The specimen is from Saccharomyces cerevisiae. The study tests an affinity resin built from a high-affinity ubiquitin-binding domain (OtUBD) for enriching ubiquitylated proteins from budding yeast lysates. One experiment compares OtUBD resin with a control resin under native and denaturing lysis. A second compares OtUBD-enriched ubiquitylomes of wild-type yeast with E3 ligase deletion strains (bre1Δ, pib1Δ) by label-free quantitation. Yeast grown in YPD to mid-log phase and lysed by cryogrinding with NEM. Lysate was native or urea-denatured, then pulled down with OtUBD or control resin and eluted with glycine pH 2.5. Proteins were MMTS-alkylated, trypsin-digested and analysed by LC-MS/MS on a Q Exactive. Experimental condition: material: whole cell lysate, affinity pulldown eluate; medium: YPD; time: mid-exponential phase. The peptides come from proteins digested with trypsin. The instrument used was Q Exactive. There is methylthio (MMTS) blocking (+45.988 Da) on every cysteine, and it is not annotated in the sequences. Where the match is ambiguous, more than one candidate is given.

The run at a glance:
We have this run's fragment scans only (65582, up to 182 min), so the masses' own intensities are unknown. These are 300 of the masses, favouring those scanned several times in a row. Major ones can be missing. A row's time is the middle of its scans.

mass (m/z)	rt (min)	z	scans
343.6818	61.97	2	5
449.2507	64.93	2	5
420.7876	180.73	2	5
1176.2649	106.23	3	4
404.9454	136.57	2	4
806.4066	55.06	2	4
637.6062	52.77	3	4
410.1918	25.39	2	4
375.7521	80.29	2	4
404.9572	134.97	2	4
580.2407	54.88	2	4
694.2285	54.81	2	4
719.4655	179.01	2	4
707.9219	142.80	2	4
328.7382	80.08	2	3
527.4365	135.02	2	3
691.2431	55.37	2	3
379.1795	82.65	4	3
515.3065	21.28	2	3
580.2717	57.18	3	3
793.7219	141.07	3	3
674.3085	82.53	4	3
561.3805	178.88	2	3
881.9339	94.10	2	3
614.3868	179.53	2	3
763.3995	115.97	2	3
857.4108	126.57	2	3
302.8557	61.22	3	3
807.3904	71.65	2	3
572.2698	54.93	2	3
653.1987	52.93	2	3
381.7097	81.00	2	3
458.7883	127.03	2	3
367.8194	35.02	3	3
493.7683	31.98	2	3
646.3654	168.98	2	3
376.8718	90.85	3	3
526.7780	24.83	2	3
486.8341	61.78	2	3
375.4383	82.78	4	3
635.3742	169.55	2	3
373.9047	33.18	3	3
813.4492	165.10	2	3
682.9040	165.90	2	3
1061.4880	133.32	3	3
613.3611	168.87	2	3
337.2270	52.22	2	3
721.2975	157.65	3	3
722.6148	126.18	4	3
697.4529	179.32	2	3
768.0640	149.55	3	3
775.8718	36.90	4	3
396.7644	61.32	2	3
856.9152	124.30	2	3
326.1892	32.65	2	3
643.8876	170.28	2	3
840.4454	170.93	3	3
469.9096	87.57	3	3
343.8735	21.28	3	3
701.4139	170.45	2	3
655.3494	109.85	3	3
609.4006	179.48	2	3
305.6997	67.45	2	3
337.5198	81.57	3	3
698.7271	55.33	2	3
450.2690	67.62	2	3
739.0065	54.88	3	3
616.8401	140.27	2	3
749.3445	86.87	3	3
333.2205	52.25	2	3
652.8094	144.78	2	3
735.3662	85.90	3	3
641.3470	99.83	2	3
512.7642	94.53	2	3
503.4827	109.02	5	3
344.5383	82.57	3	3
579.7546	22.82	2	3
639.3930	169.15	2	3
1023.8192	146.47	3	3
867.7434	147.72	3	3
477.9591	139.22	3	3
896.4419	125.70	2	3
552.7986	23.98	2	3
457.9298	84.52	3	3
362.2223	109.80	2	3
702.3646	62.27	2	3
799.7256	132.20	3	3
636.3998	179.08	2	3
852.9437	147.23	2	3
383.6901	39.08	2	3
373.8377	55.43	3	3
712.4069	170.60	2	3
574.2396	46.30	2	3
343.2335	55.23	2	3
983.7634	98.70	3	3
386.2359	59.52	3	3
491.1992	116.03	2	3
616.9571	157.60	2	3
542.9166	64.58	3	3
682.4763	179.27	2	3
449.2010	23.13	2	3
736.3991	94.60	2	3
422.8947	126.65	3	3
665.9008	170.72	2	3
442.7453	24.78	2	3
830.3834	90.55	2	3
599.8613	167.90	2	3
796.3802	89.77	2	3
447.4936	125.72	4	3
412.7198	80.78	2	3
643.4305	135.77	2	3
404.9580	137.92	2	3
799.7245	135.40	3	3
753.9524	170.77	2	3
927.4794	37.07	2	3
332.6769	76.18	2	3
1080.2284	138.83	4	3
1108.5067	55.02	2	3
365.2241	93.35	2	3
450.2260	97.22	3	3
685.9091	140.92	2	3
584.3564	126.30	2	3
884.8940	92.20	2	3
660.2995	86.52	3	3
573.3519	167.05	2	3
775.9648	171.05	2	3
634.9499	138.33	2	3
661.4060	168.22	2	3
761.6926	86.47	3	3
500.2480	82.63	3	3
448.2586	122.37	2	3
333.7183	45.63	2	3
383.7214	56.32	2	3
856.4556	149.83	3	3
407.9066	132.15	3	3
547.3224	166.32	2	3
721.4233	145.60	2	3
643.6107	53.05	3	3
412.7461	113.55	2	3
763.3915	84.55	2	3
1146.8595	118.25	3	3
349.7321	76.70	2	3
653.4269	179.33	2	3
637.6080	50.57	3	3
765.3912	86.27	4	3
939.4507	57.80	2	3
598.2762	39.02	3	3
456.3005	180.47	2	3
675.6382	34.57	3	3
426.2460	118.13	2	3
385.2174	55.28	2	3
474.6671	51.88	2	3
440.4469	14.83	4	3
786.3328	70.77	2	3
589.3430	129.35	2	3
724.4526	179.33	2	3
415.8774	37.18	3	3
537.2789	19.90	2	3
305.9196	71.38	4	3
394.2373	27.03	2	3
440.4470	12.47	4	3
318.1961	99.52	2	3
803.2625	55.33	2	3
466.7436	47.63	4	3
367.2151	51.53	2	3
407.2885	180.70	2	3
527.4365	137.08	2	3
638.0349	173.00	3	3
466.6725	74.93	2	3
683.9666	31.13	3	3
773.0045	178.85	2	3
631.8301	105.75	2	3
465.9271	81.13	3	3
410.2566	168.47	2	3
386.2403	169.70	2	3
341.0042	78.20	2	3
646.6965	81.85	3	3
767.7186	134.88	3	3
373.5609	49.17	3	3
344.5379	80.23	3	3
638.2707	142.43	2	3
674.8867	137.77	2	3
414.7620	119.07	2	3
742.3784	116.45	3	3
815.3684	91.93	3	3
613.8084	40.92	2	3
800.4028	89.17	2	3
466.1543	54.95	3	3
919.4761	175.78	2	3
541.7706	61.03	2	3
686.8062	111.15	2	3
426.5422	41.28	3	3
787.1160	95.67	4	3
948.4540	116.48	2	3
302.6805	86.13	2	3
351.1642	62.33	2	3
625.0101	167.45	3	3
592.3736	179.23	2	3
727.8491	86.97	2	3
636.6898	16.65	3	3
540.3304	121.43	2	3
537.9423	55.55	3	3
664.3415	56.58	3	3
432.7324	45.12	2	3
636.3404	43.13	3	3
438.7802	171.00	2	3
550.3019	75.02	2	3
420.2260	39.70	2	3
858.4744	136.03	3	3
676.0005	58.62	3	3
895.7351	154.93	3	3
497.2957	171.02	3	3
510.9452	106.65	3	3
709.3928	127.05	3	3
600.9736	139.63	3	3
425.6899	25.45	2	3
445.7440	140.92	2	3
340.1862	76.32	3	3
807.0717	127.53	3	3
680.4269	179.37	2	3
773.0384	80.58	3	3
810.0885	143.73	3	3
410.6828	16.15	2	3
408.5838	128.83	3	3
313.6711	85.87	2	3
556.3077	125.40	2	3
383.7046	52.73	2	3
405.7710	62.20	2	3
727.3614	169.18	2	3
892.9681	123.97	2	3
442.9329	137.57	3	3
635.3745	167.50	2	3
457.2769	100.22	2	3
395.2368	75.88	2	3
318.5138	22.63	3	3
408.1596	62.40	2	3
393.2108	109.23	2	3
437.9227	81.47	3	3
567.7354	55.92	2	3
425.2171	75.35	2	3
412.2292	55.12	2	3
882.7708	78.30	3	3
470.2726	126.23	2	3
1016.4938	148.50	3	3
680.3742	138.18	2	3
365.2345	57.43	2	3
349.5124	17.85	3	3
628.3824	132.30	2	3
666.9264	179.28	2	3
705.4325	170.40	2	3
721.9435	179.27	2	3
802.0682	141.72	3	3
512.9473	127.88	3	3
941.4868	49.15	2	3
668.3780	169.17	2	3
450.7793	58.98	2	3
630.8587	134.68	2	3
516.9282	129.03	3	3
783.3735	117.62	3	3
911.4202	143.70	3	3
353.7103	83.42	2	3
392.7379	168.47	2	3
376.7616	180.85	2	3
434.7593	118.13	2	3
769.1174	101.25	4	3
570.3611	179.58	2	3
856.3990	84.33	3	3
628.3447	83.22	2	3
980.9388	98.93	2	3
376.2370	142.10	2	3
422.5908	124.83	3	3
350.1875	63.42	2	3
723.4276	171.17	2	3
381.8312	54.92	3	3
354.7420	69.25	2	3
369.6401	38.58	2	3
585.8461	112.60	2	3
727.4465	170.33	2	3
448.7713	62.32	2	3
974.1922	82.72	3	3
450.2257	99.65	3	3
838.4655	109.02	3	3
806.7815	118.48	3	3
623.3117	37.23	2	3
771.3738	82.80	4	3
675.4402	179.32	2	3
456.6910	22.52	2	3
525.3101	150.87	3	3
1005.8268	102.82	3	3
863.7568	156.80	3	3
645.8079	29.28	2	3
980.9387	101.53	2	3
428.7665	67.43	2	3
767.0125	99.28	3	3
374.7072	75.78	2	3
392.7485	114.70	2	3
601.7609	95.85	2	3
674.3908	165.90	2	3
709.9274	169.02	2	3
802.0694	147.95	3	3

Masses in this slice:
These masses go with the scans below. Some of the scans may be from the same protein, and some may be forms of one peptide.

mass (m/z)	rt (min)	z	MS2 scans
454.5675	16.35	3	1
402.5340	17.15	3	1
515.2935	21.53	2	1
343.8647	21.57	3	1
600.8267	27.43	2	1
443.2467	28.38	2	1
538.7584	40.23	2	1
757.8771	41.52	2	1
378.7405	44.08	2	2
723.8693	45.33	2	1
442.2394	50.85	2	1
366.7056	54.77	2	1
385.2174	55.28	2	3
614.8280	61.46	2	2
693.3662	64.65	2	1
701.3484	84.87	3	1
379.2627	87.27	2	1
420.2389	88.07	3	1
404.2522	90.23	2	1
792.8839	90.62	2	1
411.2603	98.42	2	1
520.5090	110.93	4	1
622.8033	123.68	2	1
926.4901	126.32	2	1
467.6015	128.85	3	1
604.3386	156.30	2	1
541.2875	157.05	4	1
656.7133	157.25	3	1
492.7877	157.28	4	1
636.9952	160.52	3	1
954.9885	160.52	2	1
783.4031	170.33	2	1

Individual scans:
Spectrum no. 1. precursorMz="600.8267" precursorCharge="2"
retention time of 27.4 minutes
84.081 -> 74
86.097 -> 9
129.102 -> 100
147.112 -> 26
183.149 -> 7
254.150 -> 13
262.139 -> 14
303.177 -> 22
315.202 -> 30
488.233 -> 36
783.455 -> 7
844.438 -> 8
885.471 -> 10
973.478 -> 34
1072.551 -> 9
Peaks accounted for: 147.112 is y1 +K; 262.139 is y2 +D; 488.233 is y4 +PE; 844.438 is y7 +DIK; 973.478 is y8 +E; 1072.551 is y9 +V; 129.102 is y1-H2O; 84.081 is immonium K-NH3; 86.097 is immonium L/I
Putative IDs:
- KVEDIKPEDK, almost certain

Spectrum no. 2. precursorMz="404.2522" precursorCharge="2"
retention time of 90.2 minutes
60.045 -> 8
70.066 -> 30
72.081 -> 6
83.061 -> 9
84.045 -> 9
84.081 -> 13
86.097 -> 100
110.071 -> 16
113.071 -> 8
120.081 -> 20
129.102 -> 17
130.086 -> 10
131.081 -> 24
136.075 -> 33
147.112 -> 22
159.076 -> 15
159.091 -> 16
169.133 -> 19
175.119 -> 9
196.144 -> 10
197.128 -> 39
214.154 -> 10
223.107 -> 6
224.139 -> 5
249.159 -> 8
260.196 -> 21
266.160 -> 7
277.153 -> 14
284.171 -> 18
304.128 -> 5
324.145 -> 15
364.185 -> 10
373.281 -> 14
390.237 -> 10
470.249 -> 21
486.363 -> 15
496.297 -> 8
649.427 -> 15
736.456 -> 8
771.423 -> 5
Peaks accounted for: 147.112 is y1 +K; 260.196 is y2 +L; 373.281 is y3 +L; 486.363 is y4 +L; 649.427 is y5 +Y; 736.456 is y6 +S; 159.076 is b2 +AS; 129.102 is y1-H2O; 130.086 is y1-NH3; 304.128 is b3-H2O; 131.081 is a2; 249.159 is internal-YL-CO; 277.153 is internal-YL; 364.185 is internal-SYL; 390.237 is internal-YLL; 60.045 is immonium S; 84.081 is immonium K-NH3; 86.097 is immonium L/I; 136.075 is immonium Y
Putative IDs:
- ASYLLLK, almost certain

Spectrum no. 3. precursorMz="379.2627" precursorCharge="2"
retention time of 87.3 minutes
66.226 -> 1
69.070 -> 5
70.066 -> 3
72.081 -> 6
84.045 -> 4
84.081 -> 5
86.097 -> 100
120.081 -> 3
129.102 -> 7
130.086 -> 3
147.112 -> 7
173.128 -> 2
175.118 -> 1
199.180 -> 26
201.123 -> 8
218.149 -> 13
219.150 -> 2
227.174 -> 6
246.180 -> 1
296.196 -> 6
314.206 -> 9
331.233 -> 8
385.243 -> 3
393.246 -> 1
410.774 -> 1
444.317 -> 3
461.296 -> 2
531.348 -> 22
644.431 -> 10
Peaks accounted for: 147.112 is y1 +K; 218.149 is y2 +A; 331.233 is y3 +I; 444.317 is y4 +L; 531.348 is y5 +S; 644.431 is y6 +L; 227.174 is b2 +IL; 314.206 is b3 +S; 129.102 is y1-H2O; 130.086 is y1-NH3; 201.123 is y2-NH3; 296.196 is b3-H2O; 199.180 is a2; 385.243 is internal-SLIA; 84.081 is immonium K-NH3; 86.097 is immonium L/I; 219.150 is y2 iso1
Putative IDs:
- ILSLIAK, highly likely

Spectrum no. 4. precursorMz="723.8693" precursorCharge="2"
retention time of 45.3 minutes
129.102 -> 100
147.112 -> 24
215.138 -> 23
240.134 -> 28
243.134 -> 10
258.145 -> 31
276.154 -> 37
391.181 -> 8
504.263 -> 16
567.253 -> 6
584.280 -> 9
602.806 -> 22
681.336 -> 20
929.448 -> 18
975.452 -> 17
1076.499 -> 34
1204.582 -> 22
Peaks accounted for: 147.112 is y1 +K; 276.154 is y2 +E; 391.181 is y3 +D; 504.263 is y4 +L; 975.452 is y8; 1076.499 is y9 +T; 1204.582 is y10 +K; 602.806 is y10 2+; 243.134 is b2 +IE; 129.102 is y1-H2O; 258.145 is y2-H2O; 584.280 is b5-NH3; 215.138 is a2
Putative IDs:
- IEKTENEVLDEK, almost certain

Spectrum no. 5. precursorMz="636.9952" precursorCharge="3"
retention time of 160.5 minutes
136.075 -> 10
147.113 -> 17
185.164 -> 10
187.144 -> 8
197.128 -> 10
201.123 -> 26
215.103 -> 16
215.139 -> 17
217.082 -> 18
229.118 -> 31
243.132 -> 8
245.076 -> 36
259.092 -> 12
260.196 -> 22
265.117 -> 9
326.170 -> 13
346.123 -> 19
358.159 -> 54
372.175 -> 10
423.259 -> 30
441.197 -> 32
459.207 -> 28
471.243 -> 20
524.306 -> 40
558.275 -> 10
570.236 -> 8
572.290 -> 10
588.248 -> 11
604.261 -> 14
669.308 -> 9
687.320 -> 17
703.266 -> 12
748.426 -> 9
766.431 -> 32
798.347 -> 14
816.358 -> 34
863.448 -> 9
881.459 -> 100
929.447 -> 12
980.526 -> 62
Peaks accounted for: 147.113 is y1 +K; 260.196 is y2 +L; 423.259 is y3 +Y; 524.306 is y4 +T; 766.431 is y6 +EL; 881.459 is y7 +D; 980.526 is y8 +V; 229.118 is b2 +VE; 358.159 is b3 +E; 471.243 is b4 +I; 572.290 is b5 +T; 687.320 is b6 +D; 816.358 is b7 +E; 929.447 is b8 +I; 748.426 is y6-H2O; 863.448 is y7-H2O; 669.308 is b6-H2O; 798.347 is b7-H2O; 201.123 is a2; 187.144 is internal-IT-CO; 197.128 is internal-IT-H2O; 215.103 is internal-VD; 215.139 is internal-IT; 217.082 is internal-TD; 243.132 is internal-EI; 245.076 is internal-DE; 259.092 is internal-EE; 265.117 is internal-TY; 346.123 is internal-TDE; 372.175 is internal-EEI; 459.207 is internal-EITD; 136.075 is immonium Y
Putative IDs:
- VEEITDEIVDELTYLK, almost certain

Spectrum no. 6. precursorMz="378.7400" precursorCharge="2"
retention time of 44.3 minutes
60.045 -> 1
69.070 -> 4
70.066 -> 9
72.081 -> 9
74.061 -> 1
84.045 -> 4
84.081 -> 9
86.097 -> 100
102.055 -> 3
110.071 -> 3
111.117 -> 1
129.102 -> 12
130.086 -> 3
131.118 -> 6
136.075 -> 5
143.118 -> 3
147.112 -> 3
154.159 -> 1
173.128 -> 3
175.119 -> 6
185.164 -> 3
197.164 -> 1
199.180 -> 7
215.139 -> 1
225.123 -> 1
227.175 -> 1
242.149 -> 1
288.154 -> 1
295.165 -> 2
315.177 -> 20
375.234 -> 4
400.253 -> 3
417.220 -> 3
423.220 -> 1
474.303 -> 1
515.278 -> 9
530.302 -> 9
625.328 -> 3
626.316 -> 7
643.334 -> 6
Peaks accounted for: -
Putative IDs: unassigned

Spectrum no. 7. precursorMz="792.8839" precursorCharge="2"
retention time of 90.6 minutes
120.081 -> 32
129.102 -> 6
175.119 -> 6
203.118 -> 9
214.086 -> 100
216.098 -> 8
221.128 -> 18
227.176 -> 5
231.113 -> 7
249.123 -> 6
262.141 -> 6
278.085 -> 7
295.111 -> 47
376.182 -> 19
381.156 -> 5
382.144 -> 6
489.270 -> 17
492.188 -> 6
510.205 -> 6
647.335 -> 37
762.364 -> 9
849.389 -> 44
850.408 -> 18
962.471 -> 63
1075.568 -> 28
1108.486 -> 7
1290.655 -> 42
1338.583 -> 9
Peaks accounted for: 262.141 is y2 +DK; 376.182 is y3 +N; 489.270 is y4 +L; 647.335 is y6 +GT; 762.364 is y7 +D; 849.389 is y8 +S; 962.471 is y9 +L; 1075.568 is y10 +I; 1290.655 is y12 +SQ; 295.111 is b2 +FM[Oxidation]; 382.144 is b3 +S; 510.205 is b4 +Q; 129.102 is y1-H2O; 231.113 is b2-CH4SO; 492.188 is b4-H2O; 216.098 is internal-SQ; 227.176 is internal-IL; 120.081 is immonium F
Putative IDs:
- FM[Oxidation]SQILSDGTLNDK, almost certain

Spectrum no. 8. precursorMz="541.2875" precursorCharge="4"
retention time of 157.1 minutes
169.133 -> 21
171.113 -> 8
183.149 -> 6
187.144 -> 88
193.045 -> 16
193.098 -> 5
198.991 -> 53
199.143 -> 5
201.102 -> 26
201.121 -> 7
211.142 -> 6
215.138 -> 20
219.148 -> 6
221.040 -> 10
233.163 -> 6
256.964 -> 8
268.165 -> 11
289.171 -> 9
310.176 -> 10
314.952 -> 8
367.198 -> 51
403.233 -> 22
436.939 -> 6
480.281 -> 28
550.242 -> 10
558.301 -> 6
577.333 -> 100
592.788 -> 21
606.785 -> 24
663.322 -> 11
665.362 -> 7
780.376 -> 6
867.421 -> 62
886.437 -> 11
Peaks accounted for: 310.176 is y2 +YK; 367.198 is y3 +G; 480.281 is y4 +L; 577.333 is y5 +P; 289.171 is y5 2+; 221.040 is b2 +AC; 550.242 is b10 2+; 606.785 is b11 2+ +I; 663.322 is b12 2+ +I; 193.045 is a2; 268.165 is internal-PLG
Putative IDs:
- ACLSYLAHHGIIFLPLGYK, highly likely

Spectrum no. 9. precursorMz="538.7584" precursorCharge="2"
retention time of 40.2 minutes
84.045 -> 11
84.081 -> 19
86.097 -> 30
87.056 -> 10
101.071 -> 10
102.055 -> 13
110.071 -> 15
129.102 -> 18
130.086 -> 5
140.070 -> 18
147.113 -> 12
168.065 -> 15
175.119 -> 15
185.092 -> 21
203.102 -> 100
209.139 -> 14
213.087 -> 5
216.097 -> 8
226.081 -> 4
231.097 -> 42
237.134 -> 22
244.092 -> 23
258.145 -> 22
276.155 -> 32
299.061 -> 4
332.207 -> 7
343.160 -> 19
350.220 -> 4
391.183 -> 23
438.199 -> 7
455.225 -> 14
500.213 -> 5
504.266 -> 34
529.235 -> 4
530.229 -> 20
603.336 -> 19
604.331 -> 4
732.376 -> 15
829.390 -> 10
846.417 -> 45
Relative to scan 4, this peptide measures about 370.22 Da lighter. Recurring here: that scan's y1, y2, y3 and y4.
Peaks accounted for: 147.113 is y1 +K; 276.155 is y2 +E; 391.183 is y3 +D; 504.266 is y4 +L; 603.336 is y5 +V; 732.376 is y6 +E; 846.417 is y7 +N; 231.097 is b2 +TE; 129.102 is y1-H2O; 130.086 is y1-NH3; 258.145 is y2-H2O; 829.390 is y7-NH3; 213.087 is b2-H2O; 203.102 is a2; 216.097 is internal-EN-CO; 226.081 is internal-EN-H2O; 244.092 is internal-EN; 343.160 is internal-NEV; 84.045 is immonium E-H2O; 84.081 is immonium K-NH3; 86.097 is immonium L/I; 87.056 is immonium N; 102.055 is immonium E
Putative IDs:
- TENEVLDEK, almost certain

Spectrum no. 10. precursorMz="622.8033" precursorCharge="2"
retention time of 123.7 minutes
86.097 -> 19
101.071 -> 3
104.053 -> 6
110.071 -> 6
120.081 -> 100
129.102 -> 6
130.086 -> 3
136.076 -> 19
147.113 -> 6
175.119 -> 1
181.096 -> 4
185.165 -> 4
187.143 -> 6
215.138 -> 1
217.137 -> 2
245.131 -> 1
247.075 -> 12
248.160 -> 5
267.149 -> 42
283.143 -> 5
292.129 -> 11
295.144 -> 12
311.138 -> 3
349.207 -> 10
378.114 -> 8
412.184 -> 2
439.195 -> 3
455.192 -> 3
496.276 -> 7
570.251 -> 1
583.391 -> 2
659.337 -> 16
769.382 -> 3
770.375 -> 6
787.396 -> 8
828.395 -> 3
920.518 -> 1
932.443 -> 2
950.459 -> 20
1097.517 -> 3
Peaks accounted for: 147.113 is y1 +K; 248.160 is y2 +T; 349.207 is y3 +T; 496.276 is y4 +F; 659.337 is y5 +Y; 787.396 is y6 +Q; 950.459 is y7 +Y; 1097.517 is y8 +F; 295.144 is b2 +FF; 129.102 is y1-H2O; 130.086 is y1-NH3; 769.382 is y6-H2O; 770.375 is y6-NH3; 932.443 is y7-H2O; 267.149 is a2; 283.143 is internal-FY-CO; 292.129 is internal-YQ; 311.138 is internal-FY; 412.184 is internal-YFT; 439.195 is internal-FYQ; 455.192 is internal-YQY; 101.071 is immonium Q; 120.081 is immonium F; 136.076 is immonium Y
Putative IDs:
- FFYQYFTTK, almost certain

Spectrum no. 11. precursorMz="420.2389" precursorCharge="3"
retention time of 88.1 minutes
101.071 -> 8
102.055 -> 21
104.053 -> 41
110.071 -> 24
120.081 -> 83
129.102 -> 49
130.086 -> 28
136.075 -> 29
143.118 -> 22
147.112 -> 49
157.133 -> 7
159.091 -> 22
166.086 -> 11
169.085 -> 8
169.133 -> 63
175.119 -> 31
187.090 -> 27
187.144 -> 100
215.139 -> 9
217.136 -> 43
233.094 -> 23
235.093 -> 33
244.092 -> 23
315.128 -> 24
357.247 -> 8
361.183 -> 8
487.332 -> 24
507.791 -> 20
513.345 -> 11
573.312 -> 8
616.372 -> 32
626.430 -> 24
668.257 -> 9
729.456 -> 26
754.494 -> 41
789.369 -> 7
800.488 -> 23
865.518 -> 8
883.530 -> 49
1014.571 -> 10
Peaks accounted for: 147.112 is y1 +K; 357.247 is y3 +PL; 513.345 is y4 +R; 626.430 is y5 +L; 754.494 is y6 +Q; 883.530 is y7 +E; 1014.571 is y8 +M; 507.791 is y8 2+; 573.312 is y9 2+ +M; 129.102 is y1-H2O; 130.086 is y1-NH3; 865.518 is y7-H2O; 217.136 is a2; 101.071 is immonium Q; 102.055 is immonium E; 104.053 is immonium M
Putative IDs:
- IMMEQLRPLK, almost certain

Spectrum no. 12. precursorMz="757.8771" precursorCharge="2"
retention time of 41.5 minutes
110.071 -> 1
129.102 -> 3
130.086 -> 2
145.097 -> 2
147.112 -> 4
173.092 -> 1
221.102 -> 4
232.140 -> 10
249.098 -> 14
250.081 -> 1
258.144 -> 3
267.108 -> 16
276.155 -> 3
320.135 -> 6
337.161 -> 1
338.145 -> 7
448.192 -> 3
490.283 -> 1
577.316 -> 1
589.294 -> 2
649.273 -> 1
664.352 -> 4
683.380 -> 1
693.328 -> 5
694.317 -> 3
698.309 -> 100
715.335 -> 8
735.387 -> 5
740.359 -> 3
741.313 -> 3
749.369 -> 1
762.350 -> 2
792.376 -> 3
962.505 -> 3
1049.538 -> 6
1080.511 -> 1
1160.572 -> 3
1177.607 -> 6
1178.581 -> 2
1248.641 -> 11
Peaks accounted for: 147.112 is y1 +K; 276.155 is y2 +E; 490.283 is y4 +TI; 577.316 is y5 +S; 664.352 is y6 +S; 735.387 is y7 +A; 962.505 is y9 +NI; 1049.538 is y10 +S; 1177.607 is y11 +Q; 1248.641 is y12 +A; 267.108 is b2 +EH; 338.145 is b3 +A; 129.102 is y1-H2O; 130.086 is y1-NH3; 258.144 is y2-H2O; 1160.572 is y11-NH3; 249.098 is b2-H2O; 320.135 is b3-H2O; 448.192 is b4-H2O; 649.273 is b6-H2O; 762.350 is b7-H2O; 749.369 is parent-NH3 2+; 337.161 is internal-HAQ; 110.071 is immonium H
Putative IDs:
- EHAQSNIASSTIEK, almost certain

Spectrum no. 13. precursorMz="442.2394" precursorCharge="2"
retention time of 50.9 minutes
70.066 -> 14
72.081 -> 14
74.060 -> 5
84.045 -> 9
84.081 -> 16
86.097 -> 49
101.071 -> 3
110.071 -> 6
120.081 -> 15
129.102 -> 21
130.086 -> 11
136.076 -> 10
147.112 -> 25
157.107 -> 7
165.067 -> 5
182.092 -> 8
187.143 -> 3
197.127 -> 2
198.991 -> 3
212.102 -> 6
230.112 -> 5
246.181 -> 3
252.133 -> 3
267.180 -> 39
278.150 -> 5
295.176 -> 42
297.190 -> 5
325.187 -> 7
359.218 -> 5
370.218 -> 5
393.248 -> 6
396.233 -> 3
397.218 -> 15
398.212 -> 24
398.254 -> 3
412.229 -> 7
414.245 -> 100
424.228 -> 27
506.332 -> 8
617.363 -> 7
Peaks accounted for: -
Putative IDs: not identified

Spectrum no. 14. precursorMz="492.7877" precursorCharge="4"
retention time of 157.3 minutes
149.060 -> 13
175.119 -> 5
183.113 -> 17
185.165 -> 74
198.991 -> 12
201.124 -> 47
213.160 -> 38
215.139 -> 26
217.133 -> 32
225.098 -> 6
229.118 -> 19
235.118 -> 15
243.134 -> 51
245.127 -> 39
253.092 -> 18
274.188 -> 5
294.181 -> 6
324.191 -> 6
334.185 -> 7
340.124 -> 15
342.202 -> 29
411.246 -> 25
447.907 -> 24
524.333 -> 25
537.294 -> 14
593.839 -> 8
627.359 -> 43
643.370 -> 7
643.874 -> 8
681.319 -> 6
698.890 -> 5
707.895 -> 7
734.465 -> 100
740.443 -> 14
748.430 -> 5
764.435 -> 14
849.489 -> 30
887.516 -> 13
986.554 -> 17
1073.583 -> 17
Peaks accounted for: 175.119 is y1 +R; 274.188 is y2 +V; 411.246 is y3 +H; 524.333 is y4 +I; 734.465 is y6 +PI; 849.489 is y7 +D; 986.554 is y8 +H; 1073.583 is y9 +S; 537.294 is y9 2+; 593.839 is y10 2+ +L; 643.370 is y11 2+ +V; 707.895 is y12 2+ +E; 764.435 is y13 2+ +L; 213.160 is b2 +VL; 342.202 is b3 +E; 698.890 is y12-H2O 2+; 324.191 is b3-H2O; 185.165 is a2; 183.113 is internal-LS-H2O; 201.124 is internal-LS; 215.139 is internal-LE-CO; 225.098 is internal-SH; 229.118 is internal-EV; 243.134 is internal-LE; 253.092 is internal-HD; 340.124 is internal-SHD; 643.874 is y11 2+ iso1
Putative IDs:
- VLEVLEVLSHDPIIHVR, almost certain

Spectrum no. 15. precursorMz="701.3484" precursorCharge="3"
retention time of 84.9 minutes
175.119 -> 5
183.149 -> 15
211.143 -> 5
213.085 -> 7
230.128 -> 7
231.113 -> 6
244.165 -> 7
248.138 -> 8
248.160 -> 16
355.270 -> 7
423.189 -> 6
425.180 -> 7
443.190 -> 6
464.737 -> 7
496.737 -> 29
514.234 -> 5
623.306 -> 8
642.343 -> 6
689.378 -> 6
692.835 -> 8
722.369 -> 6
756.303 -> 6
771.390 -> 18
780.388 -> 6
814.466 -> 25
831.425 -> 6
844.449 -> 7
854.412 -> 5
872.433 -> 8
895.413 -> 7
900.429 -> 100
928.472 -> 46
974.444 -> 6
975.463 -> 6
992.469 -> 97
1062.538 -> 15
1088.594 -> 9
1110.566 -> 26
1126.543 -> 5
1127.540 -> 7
Peaks accounted for: 248.160 is y2 +TK; 780.388 is y7; 895.413 is y8 +D; 992.469 is y9 +P; 496.737 is y9 2+; 355.270 is b3 +KLL; 642.343 is b6 +N[Deamidated]GD; 771.390 is b7 +E; 900.429 is b8 +E; 1110.566 is b10 +PL; 928.472 is y9-CH4SO; 464.737 is y9-CH4SO 2+; 872.433 is a8; 183.149 is internal-PL-CO; 211.143 is internal-PL; 213.085 is internal-PD
Putative IDs:
- KLLN[Deamidated]GDEEPLPDM[Oxidation]NTGITK, highly likely

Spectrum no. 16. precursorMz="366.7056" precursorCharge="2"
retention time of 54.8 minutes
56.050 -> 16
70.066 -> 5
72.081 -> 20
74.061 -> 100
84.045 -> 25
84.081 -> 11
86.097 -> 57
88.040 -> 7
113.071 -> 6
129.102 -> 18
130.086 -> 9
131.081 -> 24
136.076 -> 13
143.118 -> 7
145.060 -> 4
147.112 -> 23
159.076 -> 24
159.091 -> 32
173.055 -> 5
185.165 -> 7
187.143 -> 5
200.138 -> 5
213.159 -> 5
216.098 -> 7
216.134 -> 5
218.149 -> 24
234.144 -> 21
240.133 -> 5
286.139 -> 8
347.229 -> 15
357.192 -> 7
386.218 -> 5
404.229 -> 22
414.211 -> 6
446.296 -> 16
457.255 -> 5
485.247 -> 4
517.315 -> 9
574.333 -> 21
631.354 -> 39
Peaks accounted for: 147.112 is y1 +K; 218.149 is y2 +A; 404.229 is y3 +W; 517.315 is y4 +L; 574.333 is y5 +G; 631.354 is y6 +G; 159.076 is b2 +TG; 216.098 is b3 +G; 129.102 is y1-H2O; 130.086 is y1-NH3; 200.138 is y2-H2O; 386.218 is y3-H2O; 74.061 is a1; 131.081 is a2; 357.192 is internal-GLW; 414.211 is internal-GGLW; 84.081 is immonium K-NH3; 86.097 is immonium L/I; 159.091 is immonium W
Putative IDs:
- TGGLWAK, almost certain

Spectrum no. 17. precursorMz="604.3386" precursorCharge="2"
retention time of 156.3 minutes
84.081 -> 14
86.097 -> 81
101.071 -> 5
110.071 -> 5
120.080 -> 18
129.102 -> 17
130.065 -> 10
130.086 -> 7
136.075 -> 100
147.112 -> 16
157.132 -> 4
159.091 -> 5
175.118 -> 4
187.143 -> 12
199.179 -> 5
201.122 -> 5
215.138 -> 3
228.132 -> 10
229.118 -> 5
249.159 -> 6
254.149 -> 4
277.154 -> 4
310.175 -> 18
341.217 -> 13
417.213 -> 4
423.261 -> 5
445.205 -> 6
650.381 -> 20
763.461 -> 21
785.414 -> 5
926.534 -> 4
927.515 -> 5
Peaks accounted for: 147.112 is y1 +K; 310.175 is y2 +Y; 423.261 is y3 +L; 650.381 is y5 +NL; 763.461 is y6 +L; 926.534 is y7 +Y; 445.205 is b4; 785.414 is b7 +LNL; 129.102 is y1-H2O; 130.086 is y1-NH3; 254.149 is a3; 417.213 is a4; 228.132 is internal-LN; 249.159 is internal-IY-CO; 277.154 is internal-IY; 341.217 is internal-LNL; 84.081 is immonium K-NH3; 86.097 is immonium L/I; 101.071 is immonium Q; 136.075 is immonium Y
Putative IDs:
- [Gln->pyro-Glu]-QGIYLNLLYK, almost certain

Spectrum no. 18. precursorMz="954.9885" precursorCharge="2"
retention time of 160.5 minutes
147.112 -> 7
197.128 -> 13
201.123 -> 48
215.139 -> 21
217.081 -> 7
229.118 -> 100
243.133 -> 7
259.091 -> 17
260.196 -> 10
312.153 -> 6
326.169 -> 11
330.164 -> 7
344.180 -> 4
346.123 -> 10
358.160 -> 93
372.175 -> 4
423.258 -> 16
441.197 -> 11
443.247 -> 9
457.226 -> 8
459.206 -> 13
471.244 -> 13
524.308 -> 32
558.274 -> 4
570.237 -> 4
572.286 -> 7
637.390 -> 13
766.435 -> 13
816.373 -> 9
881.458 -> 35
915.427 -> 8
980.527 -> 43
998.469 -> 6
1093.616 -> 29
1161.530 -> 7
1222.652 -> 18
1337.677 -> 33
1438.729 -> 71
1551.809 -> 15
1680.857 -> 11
Same neutral mass as scan 5, at another charge and at about the same time. The peaks in common include scan 5's b5, y1, y2, y3, y4, y6, y7 and y8.
Peaks accounted for: 147.112 is y1 +K; 260.196 is y2 +L; 423.258 is y3 +Y; 524.308 is y4 +T; 637.390 is y5 +L; 766.435 is y6 +E; 881.458 is y7 +D; 980.527 is y8 +V; 1093.616 is y9 +I; 1222.652 is y10 +E; 1337.677 is y11 +D; 1438.729 is y12 +T; 1551.809 is y13 +I; 1680.857 is y14 +E; 229.118 is b2 +VE; 358.160 is b3 +E; 471.244 is b4 +I; 572.286 is b5 +T; 201.123 is a2; 330.164 is a3; 443.247 is a4; 197.128 is internal-IT-H2O; 215.139 is internal-IT; 217.081 is internal-TD; 243.133 is internal-EI; 259.091 is internal-EE; 326.169 is internal-EIT-H2O; 344.180 is internal-EIT; 346.123 is internal-TDE; 372.175 is internal-EEI; 457.226 is internal-DEIV; 459.206 is internal-EITD
Putative IDs:
- VEEITDEIVDELTYLK, almost certain

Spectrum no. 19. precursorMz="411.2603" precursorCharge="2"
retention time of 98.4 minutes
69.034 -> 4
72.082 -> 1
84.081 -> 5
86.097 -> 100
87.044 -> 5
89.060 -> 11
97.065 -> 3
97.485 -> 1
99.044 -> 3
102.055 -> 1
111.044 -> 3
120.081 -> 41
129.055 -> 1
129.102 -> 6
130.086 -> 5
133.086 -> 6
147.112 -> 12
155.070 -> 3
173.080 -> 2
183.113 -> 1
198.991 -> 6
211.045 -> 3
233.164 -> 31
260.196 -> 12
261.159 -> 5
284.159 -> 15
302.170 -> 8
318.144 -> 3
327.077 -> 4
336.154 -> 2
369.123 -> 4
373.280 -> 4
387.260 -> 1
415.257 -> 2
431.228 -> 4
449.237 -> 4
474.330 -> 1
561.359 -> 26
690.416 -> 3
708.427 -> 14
Peaks accounted for: 147.112 is y1 +K; 260.196 is y2 +I; 373.280 is y3 +L; 474.330 is y4 +T; 561.359 is y5 +S; 708.427 is y6 +F; 261.159 is b2 +LF; 449.237 is b4 +ST; 129.102 is y1-H2O; 130.086 is y1-NH3; 690.416 is y6-H2O; 431.228 is b4-H2O; 233.164 is a2; 284.159 is internal-STL-H2O; 302.170 is internal-STL; 318.144 is internal-FST-H2O; 336.154 is internal-FST; 415.257 is internal-STLI; 84.081 is immonium K-NH3; 86.097 is immonium L/I; 120.081 is immonium F
Putative IDs:
- LFSTLIK, almost certain

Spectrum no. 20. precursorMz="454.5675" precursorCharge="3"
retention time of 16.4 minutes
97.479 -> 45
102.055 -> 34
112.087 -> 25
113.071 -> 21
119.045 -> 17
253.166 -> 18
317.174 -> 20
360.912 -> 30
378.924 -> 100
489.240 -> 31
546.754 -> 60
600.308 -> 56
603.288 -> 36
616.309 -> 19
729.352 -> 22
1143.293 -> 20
Peaks accounted for: 317.174 is y5 2+; 489.240 is y8 2+ +TNE; 546.754 is y9 2+ +D; 600.308 is b5; 729.352 is b6 +E; 616.309 is y5-NH3; 253.166 is b2-NH3; 102.055 is immonium E; 112.087 is immonium R-NH3
Putative IDs:
- LRDTNESTNRR, highly likely

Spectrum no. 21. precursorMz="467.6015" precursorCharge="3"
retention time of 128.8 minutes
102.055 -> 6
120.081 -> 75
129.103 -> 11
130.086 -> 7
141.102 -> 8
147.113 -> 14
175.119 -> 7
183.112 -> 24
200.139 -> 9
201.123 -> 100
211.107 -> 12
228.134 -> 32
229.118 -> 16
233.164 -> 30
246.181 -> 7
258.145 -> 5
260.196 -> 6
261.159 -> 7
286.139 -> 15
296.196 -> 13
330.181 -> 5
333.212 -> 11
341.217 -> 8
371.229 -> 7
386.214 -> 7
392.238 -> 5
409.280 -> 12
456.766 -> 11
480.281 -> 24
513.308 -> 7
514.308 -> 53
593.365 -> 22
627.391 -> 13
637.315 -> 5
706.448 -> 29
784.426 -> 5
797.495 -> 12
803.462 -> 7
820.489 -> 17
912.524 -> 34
Peaks accounted for: 147.113 is y1 +K; 514.308 is y4 +PNR; 627.391 is y5 +L; 797.495 is y7 +GL; 912.524 is y8 +N[Deamidated]; 456.766 is y8 2+; 513.308 is y9 2+ +L; 229.118 is b2 +DL; 129.103 is y1-H2O; 130.086 is y1-NH3; 211.107 is b2-H2O; 201.123 is a2; 233.164 is internal-LF-CO; 261.159 is internal-LF; 286.139 is internal-LN[Deamidated]G; 120.081 is immonium F
Putative IDs:
- DLFLN[Deamidated]GLLPNRK, almost certain

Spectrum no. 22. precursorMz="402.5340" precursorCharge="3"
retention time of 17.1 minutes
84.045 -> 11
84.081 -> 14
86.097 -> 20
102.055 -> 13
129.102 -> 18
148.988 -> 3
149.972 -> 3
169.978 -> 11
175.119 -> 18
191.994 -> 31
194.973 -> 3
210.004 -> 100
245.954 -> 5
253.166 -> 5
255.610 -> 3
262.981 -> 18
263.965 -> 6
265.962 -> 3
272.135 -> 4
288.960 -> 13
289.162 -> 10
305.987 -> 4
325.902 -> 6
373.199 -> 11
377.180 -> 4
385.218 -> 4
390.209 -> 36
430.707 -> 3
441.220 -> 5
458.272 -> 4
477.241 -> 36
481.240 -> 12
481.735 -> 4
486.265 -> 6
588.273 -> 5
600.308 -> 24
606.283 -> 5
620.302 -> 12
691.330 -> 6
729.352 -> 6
Peaks accounted for: 175.119 is y1 +R; 289.162 is y2 +N; 390.209 is y3 +T; 477.241 is y4 +S; 606.283 is y5 +E; 385.218 is b3 +LRD; 486.265 is b4 +T; 600.308 is b5 +N; 729.352 is b6 +E; 272.135 is y2-NH3; 588.273 is y5-H2O; 253.166 is b2-NH3; 458.272 is a4; 84.045 is immonium E-H2O; 86.097 is immonium L/I; 102.055 is immonium E
Putative IDs:
- LRDTNESTNR, almost certain

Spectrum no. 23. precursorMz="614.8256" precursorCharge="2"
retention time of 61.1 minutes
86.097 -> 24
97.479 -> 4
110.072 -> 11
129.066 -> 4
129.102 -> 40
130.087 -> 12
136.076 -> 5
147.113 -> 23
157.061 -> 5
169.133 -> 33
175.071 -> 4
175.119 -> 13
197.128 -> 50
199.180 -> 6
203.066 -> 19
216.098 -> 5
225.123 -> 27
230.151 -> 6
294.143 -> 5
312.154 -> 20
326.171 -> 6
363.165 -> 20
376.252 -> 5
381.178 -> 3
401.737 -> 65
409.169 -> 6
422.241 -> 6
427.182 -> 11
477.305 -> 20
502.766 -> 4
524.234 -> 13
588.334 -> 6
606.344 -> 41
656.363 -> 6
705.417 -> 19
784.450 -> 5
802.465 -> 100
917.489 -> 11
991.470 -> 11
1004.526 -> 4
Peaks accounted for: 147.113 is y1 +K; 376.252 is y3 +TK; 477.305 is y4 +T; 606.344 is y5 +E; 705.417 is y6 +V; 802.465 is y7 +P; 401.737 is y7 2+; 917.489 is y8 +D; 1004.526 is y9 +S; 502.766 is y9 2+; 225.123 is b2 +[Gln->pyro-Glu]-QL; 312.154 is b3 +S; 427.182 is b4 +D; 524.234 is b5 +P; 129.102 is y1-H2O; 130.087 is y1-NH3; 588.334 is y5-H2O; 784.450 is y7-H2O; 294.143 is b3-H2O; 409.169 is b4-H2O; 197.128 is a2; 175.071 is internal-SD-CO; 203.066 is internal-SD; 230.151 is internal-TK; 326.171 is internal-PVE; 656.363 is internal-PVETTK; 86.097 is immonium L/I
Putative IDs:
- [Gln->pyro-Glu]-QLSDPVETTKK, almost certain

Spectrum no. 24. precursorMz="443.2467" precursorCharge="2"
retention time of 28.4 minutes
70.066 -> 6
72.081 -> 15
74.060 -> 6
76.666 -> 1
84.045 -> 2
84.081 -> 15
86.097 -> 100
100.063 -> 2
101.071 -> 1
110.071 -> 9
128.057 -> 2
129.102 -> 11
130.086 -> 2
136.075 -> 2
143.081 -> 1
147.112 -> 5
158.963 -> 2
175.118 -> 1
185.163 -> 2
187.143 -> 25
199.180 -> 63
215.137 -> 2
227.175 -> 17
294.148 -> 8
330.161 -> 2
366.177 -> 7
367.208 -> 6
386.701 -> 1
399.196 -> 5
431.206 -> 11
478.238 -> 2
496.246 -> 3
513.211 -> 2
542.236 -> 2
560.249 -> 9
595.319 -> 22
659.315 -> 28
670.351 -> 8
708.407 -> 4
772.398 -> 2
Peaks accounted for: 147.112 is y1 +K; 294.148 is y2 +M[Oxidation]; 431.206 is y3 +H; 560.249 is y4 +E; 659.315 is y5 +V; 330.161 is y5 2+; 772.398 is y6 +I; 386.701 is y6 2+; 227.175 is b2 +LI; 129.102 is y1-H2O; 130.086 is y1-NH3; 367.208 is y3-CH4SO; 496.246 is y4-CH4SO; 542.236 is y4-H2O; 595.319 is y5-CH4SO; 199.180 is a2; 366.177 is internal-VEH; 513.211 is internal-VEHM[Oxidation]; 72.081 is immonium V; 84.045 is immonium E-H2O; 84.081 is immonium K-NH3; 86.097 is immonium L/I; 110.071 is immonium H
Putative IDs:
- LIVEHM[Oxidation]K, almost certain

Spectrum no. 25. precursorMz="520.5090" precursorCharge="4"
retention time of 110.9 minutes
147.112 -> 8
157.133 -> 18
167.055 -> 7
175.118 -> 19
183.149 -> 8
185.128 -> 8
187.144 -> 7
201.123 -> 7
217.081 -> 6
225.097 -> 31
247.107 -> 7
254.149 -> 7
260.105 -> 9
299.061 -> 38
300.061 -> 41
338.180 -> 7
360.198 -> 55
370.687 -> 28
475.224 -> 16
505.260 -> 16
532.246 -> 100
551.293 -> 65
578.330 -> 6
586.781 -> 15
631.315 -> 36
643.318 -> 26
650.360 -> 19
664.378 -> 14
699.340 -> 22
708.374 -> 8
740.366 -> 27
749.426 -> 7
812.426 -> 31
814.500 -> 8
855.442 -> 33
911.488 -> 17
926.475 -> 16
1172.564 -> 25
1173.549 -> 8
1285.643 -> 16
Peaks accounted for: 175.118 is y1 +R; 360.198 is y3 +GQ; 475.224 is y4 +D; 532.246 is y5 +G; 631.315 is y6 +V; 1172.564 is b10; 586.781 is b10 2+; 1285.643 is b11 +L; 643.318 is b11 2+
Putative IDs:
- SKDIHIDTFDLYVGDGQR, highly likely

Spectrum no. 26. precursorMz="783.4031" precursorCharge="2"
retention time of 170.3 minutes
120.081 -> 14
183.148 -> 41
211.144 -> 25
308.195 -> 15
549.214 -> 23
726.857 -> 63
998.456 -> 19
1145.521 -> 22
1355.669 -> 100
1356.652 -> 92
Peaks accounted for: 998.456 is y8; 1145.521 is y9 +F; 1355.669 is y11 +PL; 726.857 is y12 2+ +P; 211.144 is b2 +LP; 308.195 is b3 +P; 183.148 is a2; 120.081 is immonium F
Putative IDs:
- LPPLFNCLSNFVR, highly likely

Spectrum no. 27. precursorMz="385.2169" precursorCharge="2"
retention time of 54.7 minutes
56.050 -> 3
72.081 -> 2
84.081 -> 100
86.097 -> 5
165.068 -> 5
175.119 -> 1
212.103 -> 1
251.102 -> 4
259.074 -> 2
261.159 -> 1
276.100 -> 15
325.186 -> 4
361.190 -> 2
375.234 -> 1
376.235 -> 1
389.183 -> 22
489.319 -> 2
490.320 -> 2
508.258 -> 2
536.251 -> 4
Peaks accounted for: -
Putative IDs: no peptide assigned

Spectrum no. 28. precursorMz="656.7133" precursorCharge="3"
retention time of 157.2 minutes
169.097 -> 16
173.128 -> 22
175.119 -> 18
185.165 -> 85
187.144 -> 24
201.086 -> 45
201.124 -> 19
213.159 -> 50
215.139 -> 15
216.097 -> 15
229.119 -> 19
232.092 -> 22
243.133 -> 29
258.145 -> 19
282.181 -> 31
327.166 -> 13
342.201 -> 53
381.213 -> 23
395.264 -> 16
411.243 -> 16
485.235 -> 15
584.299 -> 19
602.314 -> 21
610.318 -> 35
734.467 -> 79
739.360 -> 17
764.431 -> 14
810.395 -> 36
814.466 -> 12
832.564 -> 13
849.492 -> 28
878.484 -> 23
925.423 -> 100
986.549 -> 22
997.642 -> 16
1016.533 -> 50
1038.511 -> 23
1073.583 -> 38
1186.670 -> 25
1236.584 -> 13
Same neutral mass as scan 14, in a different charge state and at about the same time. Recurring here: scan 14's b3, y1, y3, y6, y7, y8, y9 and y13 2+.
Peaks accounted for: 175.119 is y1 +R; 411.243 is y3 +HV; 734.467 is y6 +PII; 849.492 is y7 +D; 986.549 is y8 +H; 1073.583 is y9 +S; 1186.670 is y10 +L; 764.431 is y13 2+ +LEV; 878.484 is y15 2+ +EV; 213.159 is b2 +VL; 342.201 is b3 +E; 185.165 is a2
Putative IDs:
- VLEVLEVLSHDPIIHVR, almost certain

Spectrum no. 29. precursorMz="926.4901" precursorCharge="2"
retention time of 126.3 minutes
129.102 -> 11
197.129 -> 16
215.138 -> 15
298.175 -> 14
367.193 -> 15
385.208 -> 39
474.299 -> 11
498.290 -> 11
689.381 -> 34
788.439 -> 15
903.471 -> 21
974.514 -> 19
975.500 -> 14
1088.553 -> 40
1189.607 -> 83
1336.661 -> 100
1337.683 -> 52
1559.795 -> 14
Peaks accounted for: 474.299 is y4; 689.381 is y6 +NT; 788.439 is y7 +V; 903.471 is y8 +D; 974.514 is y9 +A; 1088.553 is y10 +N; 1189.607 is y11 +T; 1336.661 is y12 +F; 215.138 is b2 +LT; 129.102 is y1-H2O; 197.129 is b2-H2O; 298.175 is b3-H2O; 385.208 is b4-H2O; 498.290 is b5-H2O
Putative IDs:
- LTTSLFTNADVNTDIVK, almost certain

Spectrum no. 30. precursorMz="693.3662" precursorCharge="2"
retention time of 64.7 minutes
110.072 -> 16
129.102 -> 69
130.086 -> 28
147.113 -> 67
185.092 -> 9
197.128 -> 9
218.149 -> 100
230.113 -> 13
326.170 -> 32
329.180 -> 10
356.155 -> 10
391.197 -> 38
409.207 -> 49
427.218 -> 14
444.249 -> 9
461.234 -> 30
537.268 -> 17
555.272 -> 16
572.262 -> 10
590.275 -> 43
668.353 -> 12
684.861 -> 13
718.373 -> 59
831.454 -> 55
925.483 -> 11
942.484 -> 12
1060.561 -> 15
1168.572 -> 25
Peaks accounted for: 147.113 is y1 +K; 218.149 is y2 +A; 461.234 is y4 +NE; 590.275 is y5 +E; 718.373 is y6 +K; 831.454 is y7 +L; 1060.561 is y9 +TQ; 326.170 is b3 +[Gln->pyro-Glu]-QLT; 427.218 is b4 +T; 555.272 is b5 +Q; 668.353 is b6 +L; 1168.572 is b10; 129.102 is y1-H2O; 130.086 is y1-NH3; 329.180 is y3-H2O; 572.262 is y5-H2O; 942.484 is y8-NH3; 409.207 is b4-H2O; 537.268 is b5-H2O; 197.128 is a2; 230.113 is internal-TQ
Putative IDs:
- [Gln->pyro-Glu]-QLTTQLKENEAK, almost certain

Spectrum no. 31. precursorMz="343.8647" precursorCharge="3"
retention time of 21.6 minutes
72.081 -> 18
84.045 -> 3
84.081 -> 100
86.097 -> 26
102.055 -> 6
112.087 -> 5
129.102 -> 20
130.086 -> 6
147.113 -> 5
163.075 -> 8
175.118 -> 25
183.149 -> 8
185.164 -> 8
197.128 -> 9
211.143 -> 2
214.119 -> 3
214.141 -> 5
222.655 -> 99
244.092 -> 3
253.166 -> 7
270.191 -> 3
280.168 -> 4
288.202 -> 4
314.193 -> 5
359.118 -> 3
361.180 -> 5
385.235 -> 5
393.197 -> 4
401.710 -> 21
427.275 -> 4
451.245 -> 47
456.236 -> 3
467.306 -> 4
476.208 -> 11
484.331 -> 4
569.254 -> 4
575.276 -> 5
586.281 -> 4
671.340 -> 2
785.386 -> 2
Peaks accounted for: 175.118 is y1 +R; 222.655 is y3 2+ +IR; 280.168 is y4 2+ +D; 401.710 is y6 2+ +NE; 451.245 is y7 2+ +V; 586.281 is b5; 314.193 is y2-NH3; 427.275 is y3-NH3; 214.141 is y3-NH3 2+; 671.340 is y5-NH3; 785.386 is y6-NH3; 393.197 is y6-NH3 2+; 211.143 is b2-NH3; 569.254 is b5-NH3; 214.119 is internal-VN; 244.092 is internal-NE; 270.191 is internal-IR; 359.118 is internal-NED; 72.081 is immonium V; 84.045 is immonium E-H2O; 84.081 is immonium K-NH3; 86.097 is immonium L/I; 102.055 is immonium E; 112.087 is immonium R-NH3
Putative IDs:
- KVNEDIRR, almost certain

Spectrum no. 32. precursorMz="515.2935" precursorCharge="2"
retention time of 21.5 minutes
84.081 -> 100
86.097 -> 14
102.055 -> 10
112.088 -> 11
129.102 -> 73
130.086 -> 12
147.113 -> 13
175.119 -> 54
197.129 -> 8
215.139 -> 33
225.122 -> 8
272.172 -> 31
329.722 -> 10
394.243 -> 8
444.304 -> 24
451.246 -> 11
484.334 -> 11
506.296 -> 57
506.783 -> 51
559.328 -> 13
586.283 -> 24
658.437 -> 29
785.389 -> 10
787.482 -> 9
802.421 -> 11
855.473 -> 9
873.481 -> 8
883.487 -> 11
The same neutral mass as scan 31, at another charge and at about the same time. The peaks in common include scan 31's b5, y1 and y7 2+.
Peaks accounted for: 175.119 is y1 +R; 444.304 is y3 +IR; 559.328 is y4 +D; 802.421 is y6 +NE; 451.246 is y7 2+ +V; 586.283 is b5; 855.473 is b7 +IR; 785.389 is y6-NH3; 506.783 is parent-NH3 2+; 84.081 is immonium K-NH3; 86.097 is immonium L/I; 102.055 is immonium E; 112.088 is immonium R-NH3
Putative IDs:
- KVNEDIRR, almost certain

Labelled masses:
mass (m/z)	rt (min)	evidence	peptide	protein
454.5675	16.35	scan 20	LRDTNESTNRR	ERV25
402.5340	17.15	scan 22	LRDTNESTNR	ERV25
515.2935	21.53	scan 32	KVNEDIRR	MAK21
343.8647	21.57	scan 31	KVNEDIRR	MAK21
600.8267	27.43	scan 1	KVEDIKPEDK	MAK21
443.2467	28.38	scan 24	LIVEHM[Oxidation]K	UTP10
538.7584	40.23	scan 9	TENEVLDEK	MAK21
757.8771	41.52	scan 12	EHAQSNIASSTIEK	MAK21
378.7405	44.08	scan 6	unassigned	-
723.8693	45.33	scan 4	IEKTENEVLDEK	MAK21
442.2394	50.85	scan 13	unassigned	-
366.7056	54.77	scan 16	TGGLWAK	YCP4 (or a close relative)
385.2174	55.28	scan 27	unassigned	-
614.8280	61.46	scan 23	[Gln->pyro-Glu]-QLSDPVETTKK	UTP10
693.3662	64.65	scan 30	[Gln->pyro-Glu]-QLTTQLKENEAK	GCN20
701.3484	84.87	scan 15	KLLN[Deamidated]GDEEPLPDM[Oxidation]NTGITK	TCB2
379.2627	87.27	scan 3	ILSLIAK	UTP10 (or a close relative)
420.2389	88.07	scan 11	IMMEQLRPLK	GCN20
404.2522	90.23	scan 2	ASYLLLK	MAK21
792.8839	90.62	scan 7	FM[Oxidation]SQILSDGTLNDK	MAK21
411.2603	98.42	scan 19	LFSTLIK	UTP10
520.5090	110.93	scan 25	SKDIHIDTFDLYVGDGQR	GCN20
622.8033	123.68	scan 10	FFYQYFTTK	MAK21
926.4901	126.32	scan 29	LTTSLFTNADVNTDIVK	UTP10
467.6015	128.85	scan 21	DLFLN[Deamidated]GLLPNRK	MAK21
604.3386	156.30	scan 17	[Gln->pyro-Glu]-QGIYLNLLYK	MAK21
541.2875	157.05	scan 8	ACLSYLAHHGIIFLPLGYK	YCP4
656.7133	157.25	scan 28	VLEVLEVLSHDPIIHVR	MAK21
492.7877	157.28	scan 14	VLEVLEVLSHDPIIHVR	MAK21
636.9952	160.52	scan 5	VEEITDEIVDELTYLK	ERV25
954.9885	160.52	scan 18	VEEITDEIVDELTYLK	ERV25
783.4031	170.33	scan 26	LPPLFNCLSNFVR	UTP10

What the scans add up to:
- Scans 1, 2, 4, 7, 9, 10, 12, 14, 17, 21, 28, 31 and 32: 11 peptides of Ribosome biogenesis protein MAK21 (MAK21, Q12176). These scans cover residues 47-54, 141-154, 273-286, 329-340, 375-391, 431-437, 541-552, 637-646 and 842-860 of its 1025 residues.
- Scans 3, 19, 23, 24, 26 and 29: 6 peptides of U3 small nucleolar RNA-associated protein 10 (UTP10, P42945). These scans cover residues 157-169, 433-460, 585-591, 1028-1034 and 1690-1696 of its 1769 residues. 1 of the peptides could also come from a close relative.
- Scans 5, 18, 20 and 22: 3 peptides of Endoplasmic reticulum vesicle protein 25 (ERV25, P54837). These scans cover residues 147-162 and 168-178 of its 211 residues.
- Scans 8 and 16: 2 peptides of Flavoprotein-like protein YCP4 (YCP4, P25349). These scans cover residues 95-101 and 128-146 of its 247 residues. 1 of the peptides could also come from a close relative.
- Scans 11, 25 and 30: 3 peptides of Protein GCN20 (GCN20, P43535). These scans cover residues 76-87, 196-213 and 577-586 of its 752 residues.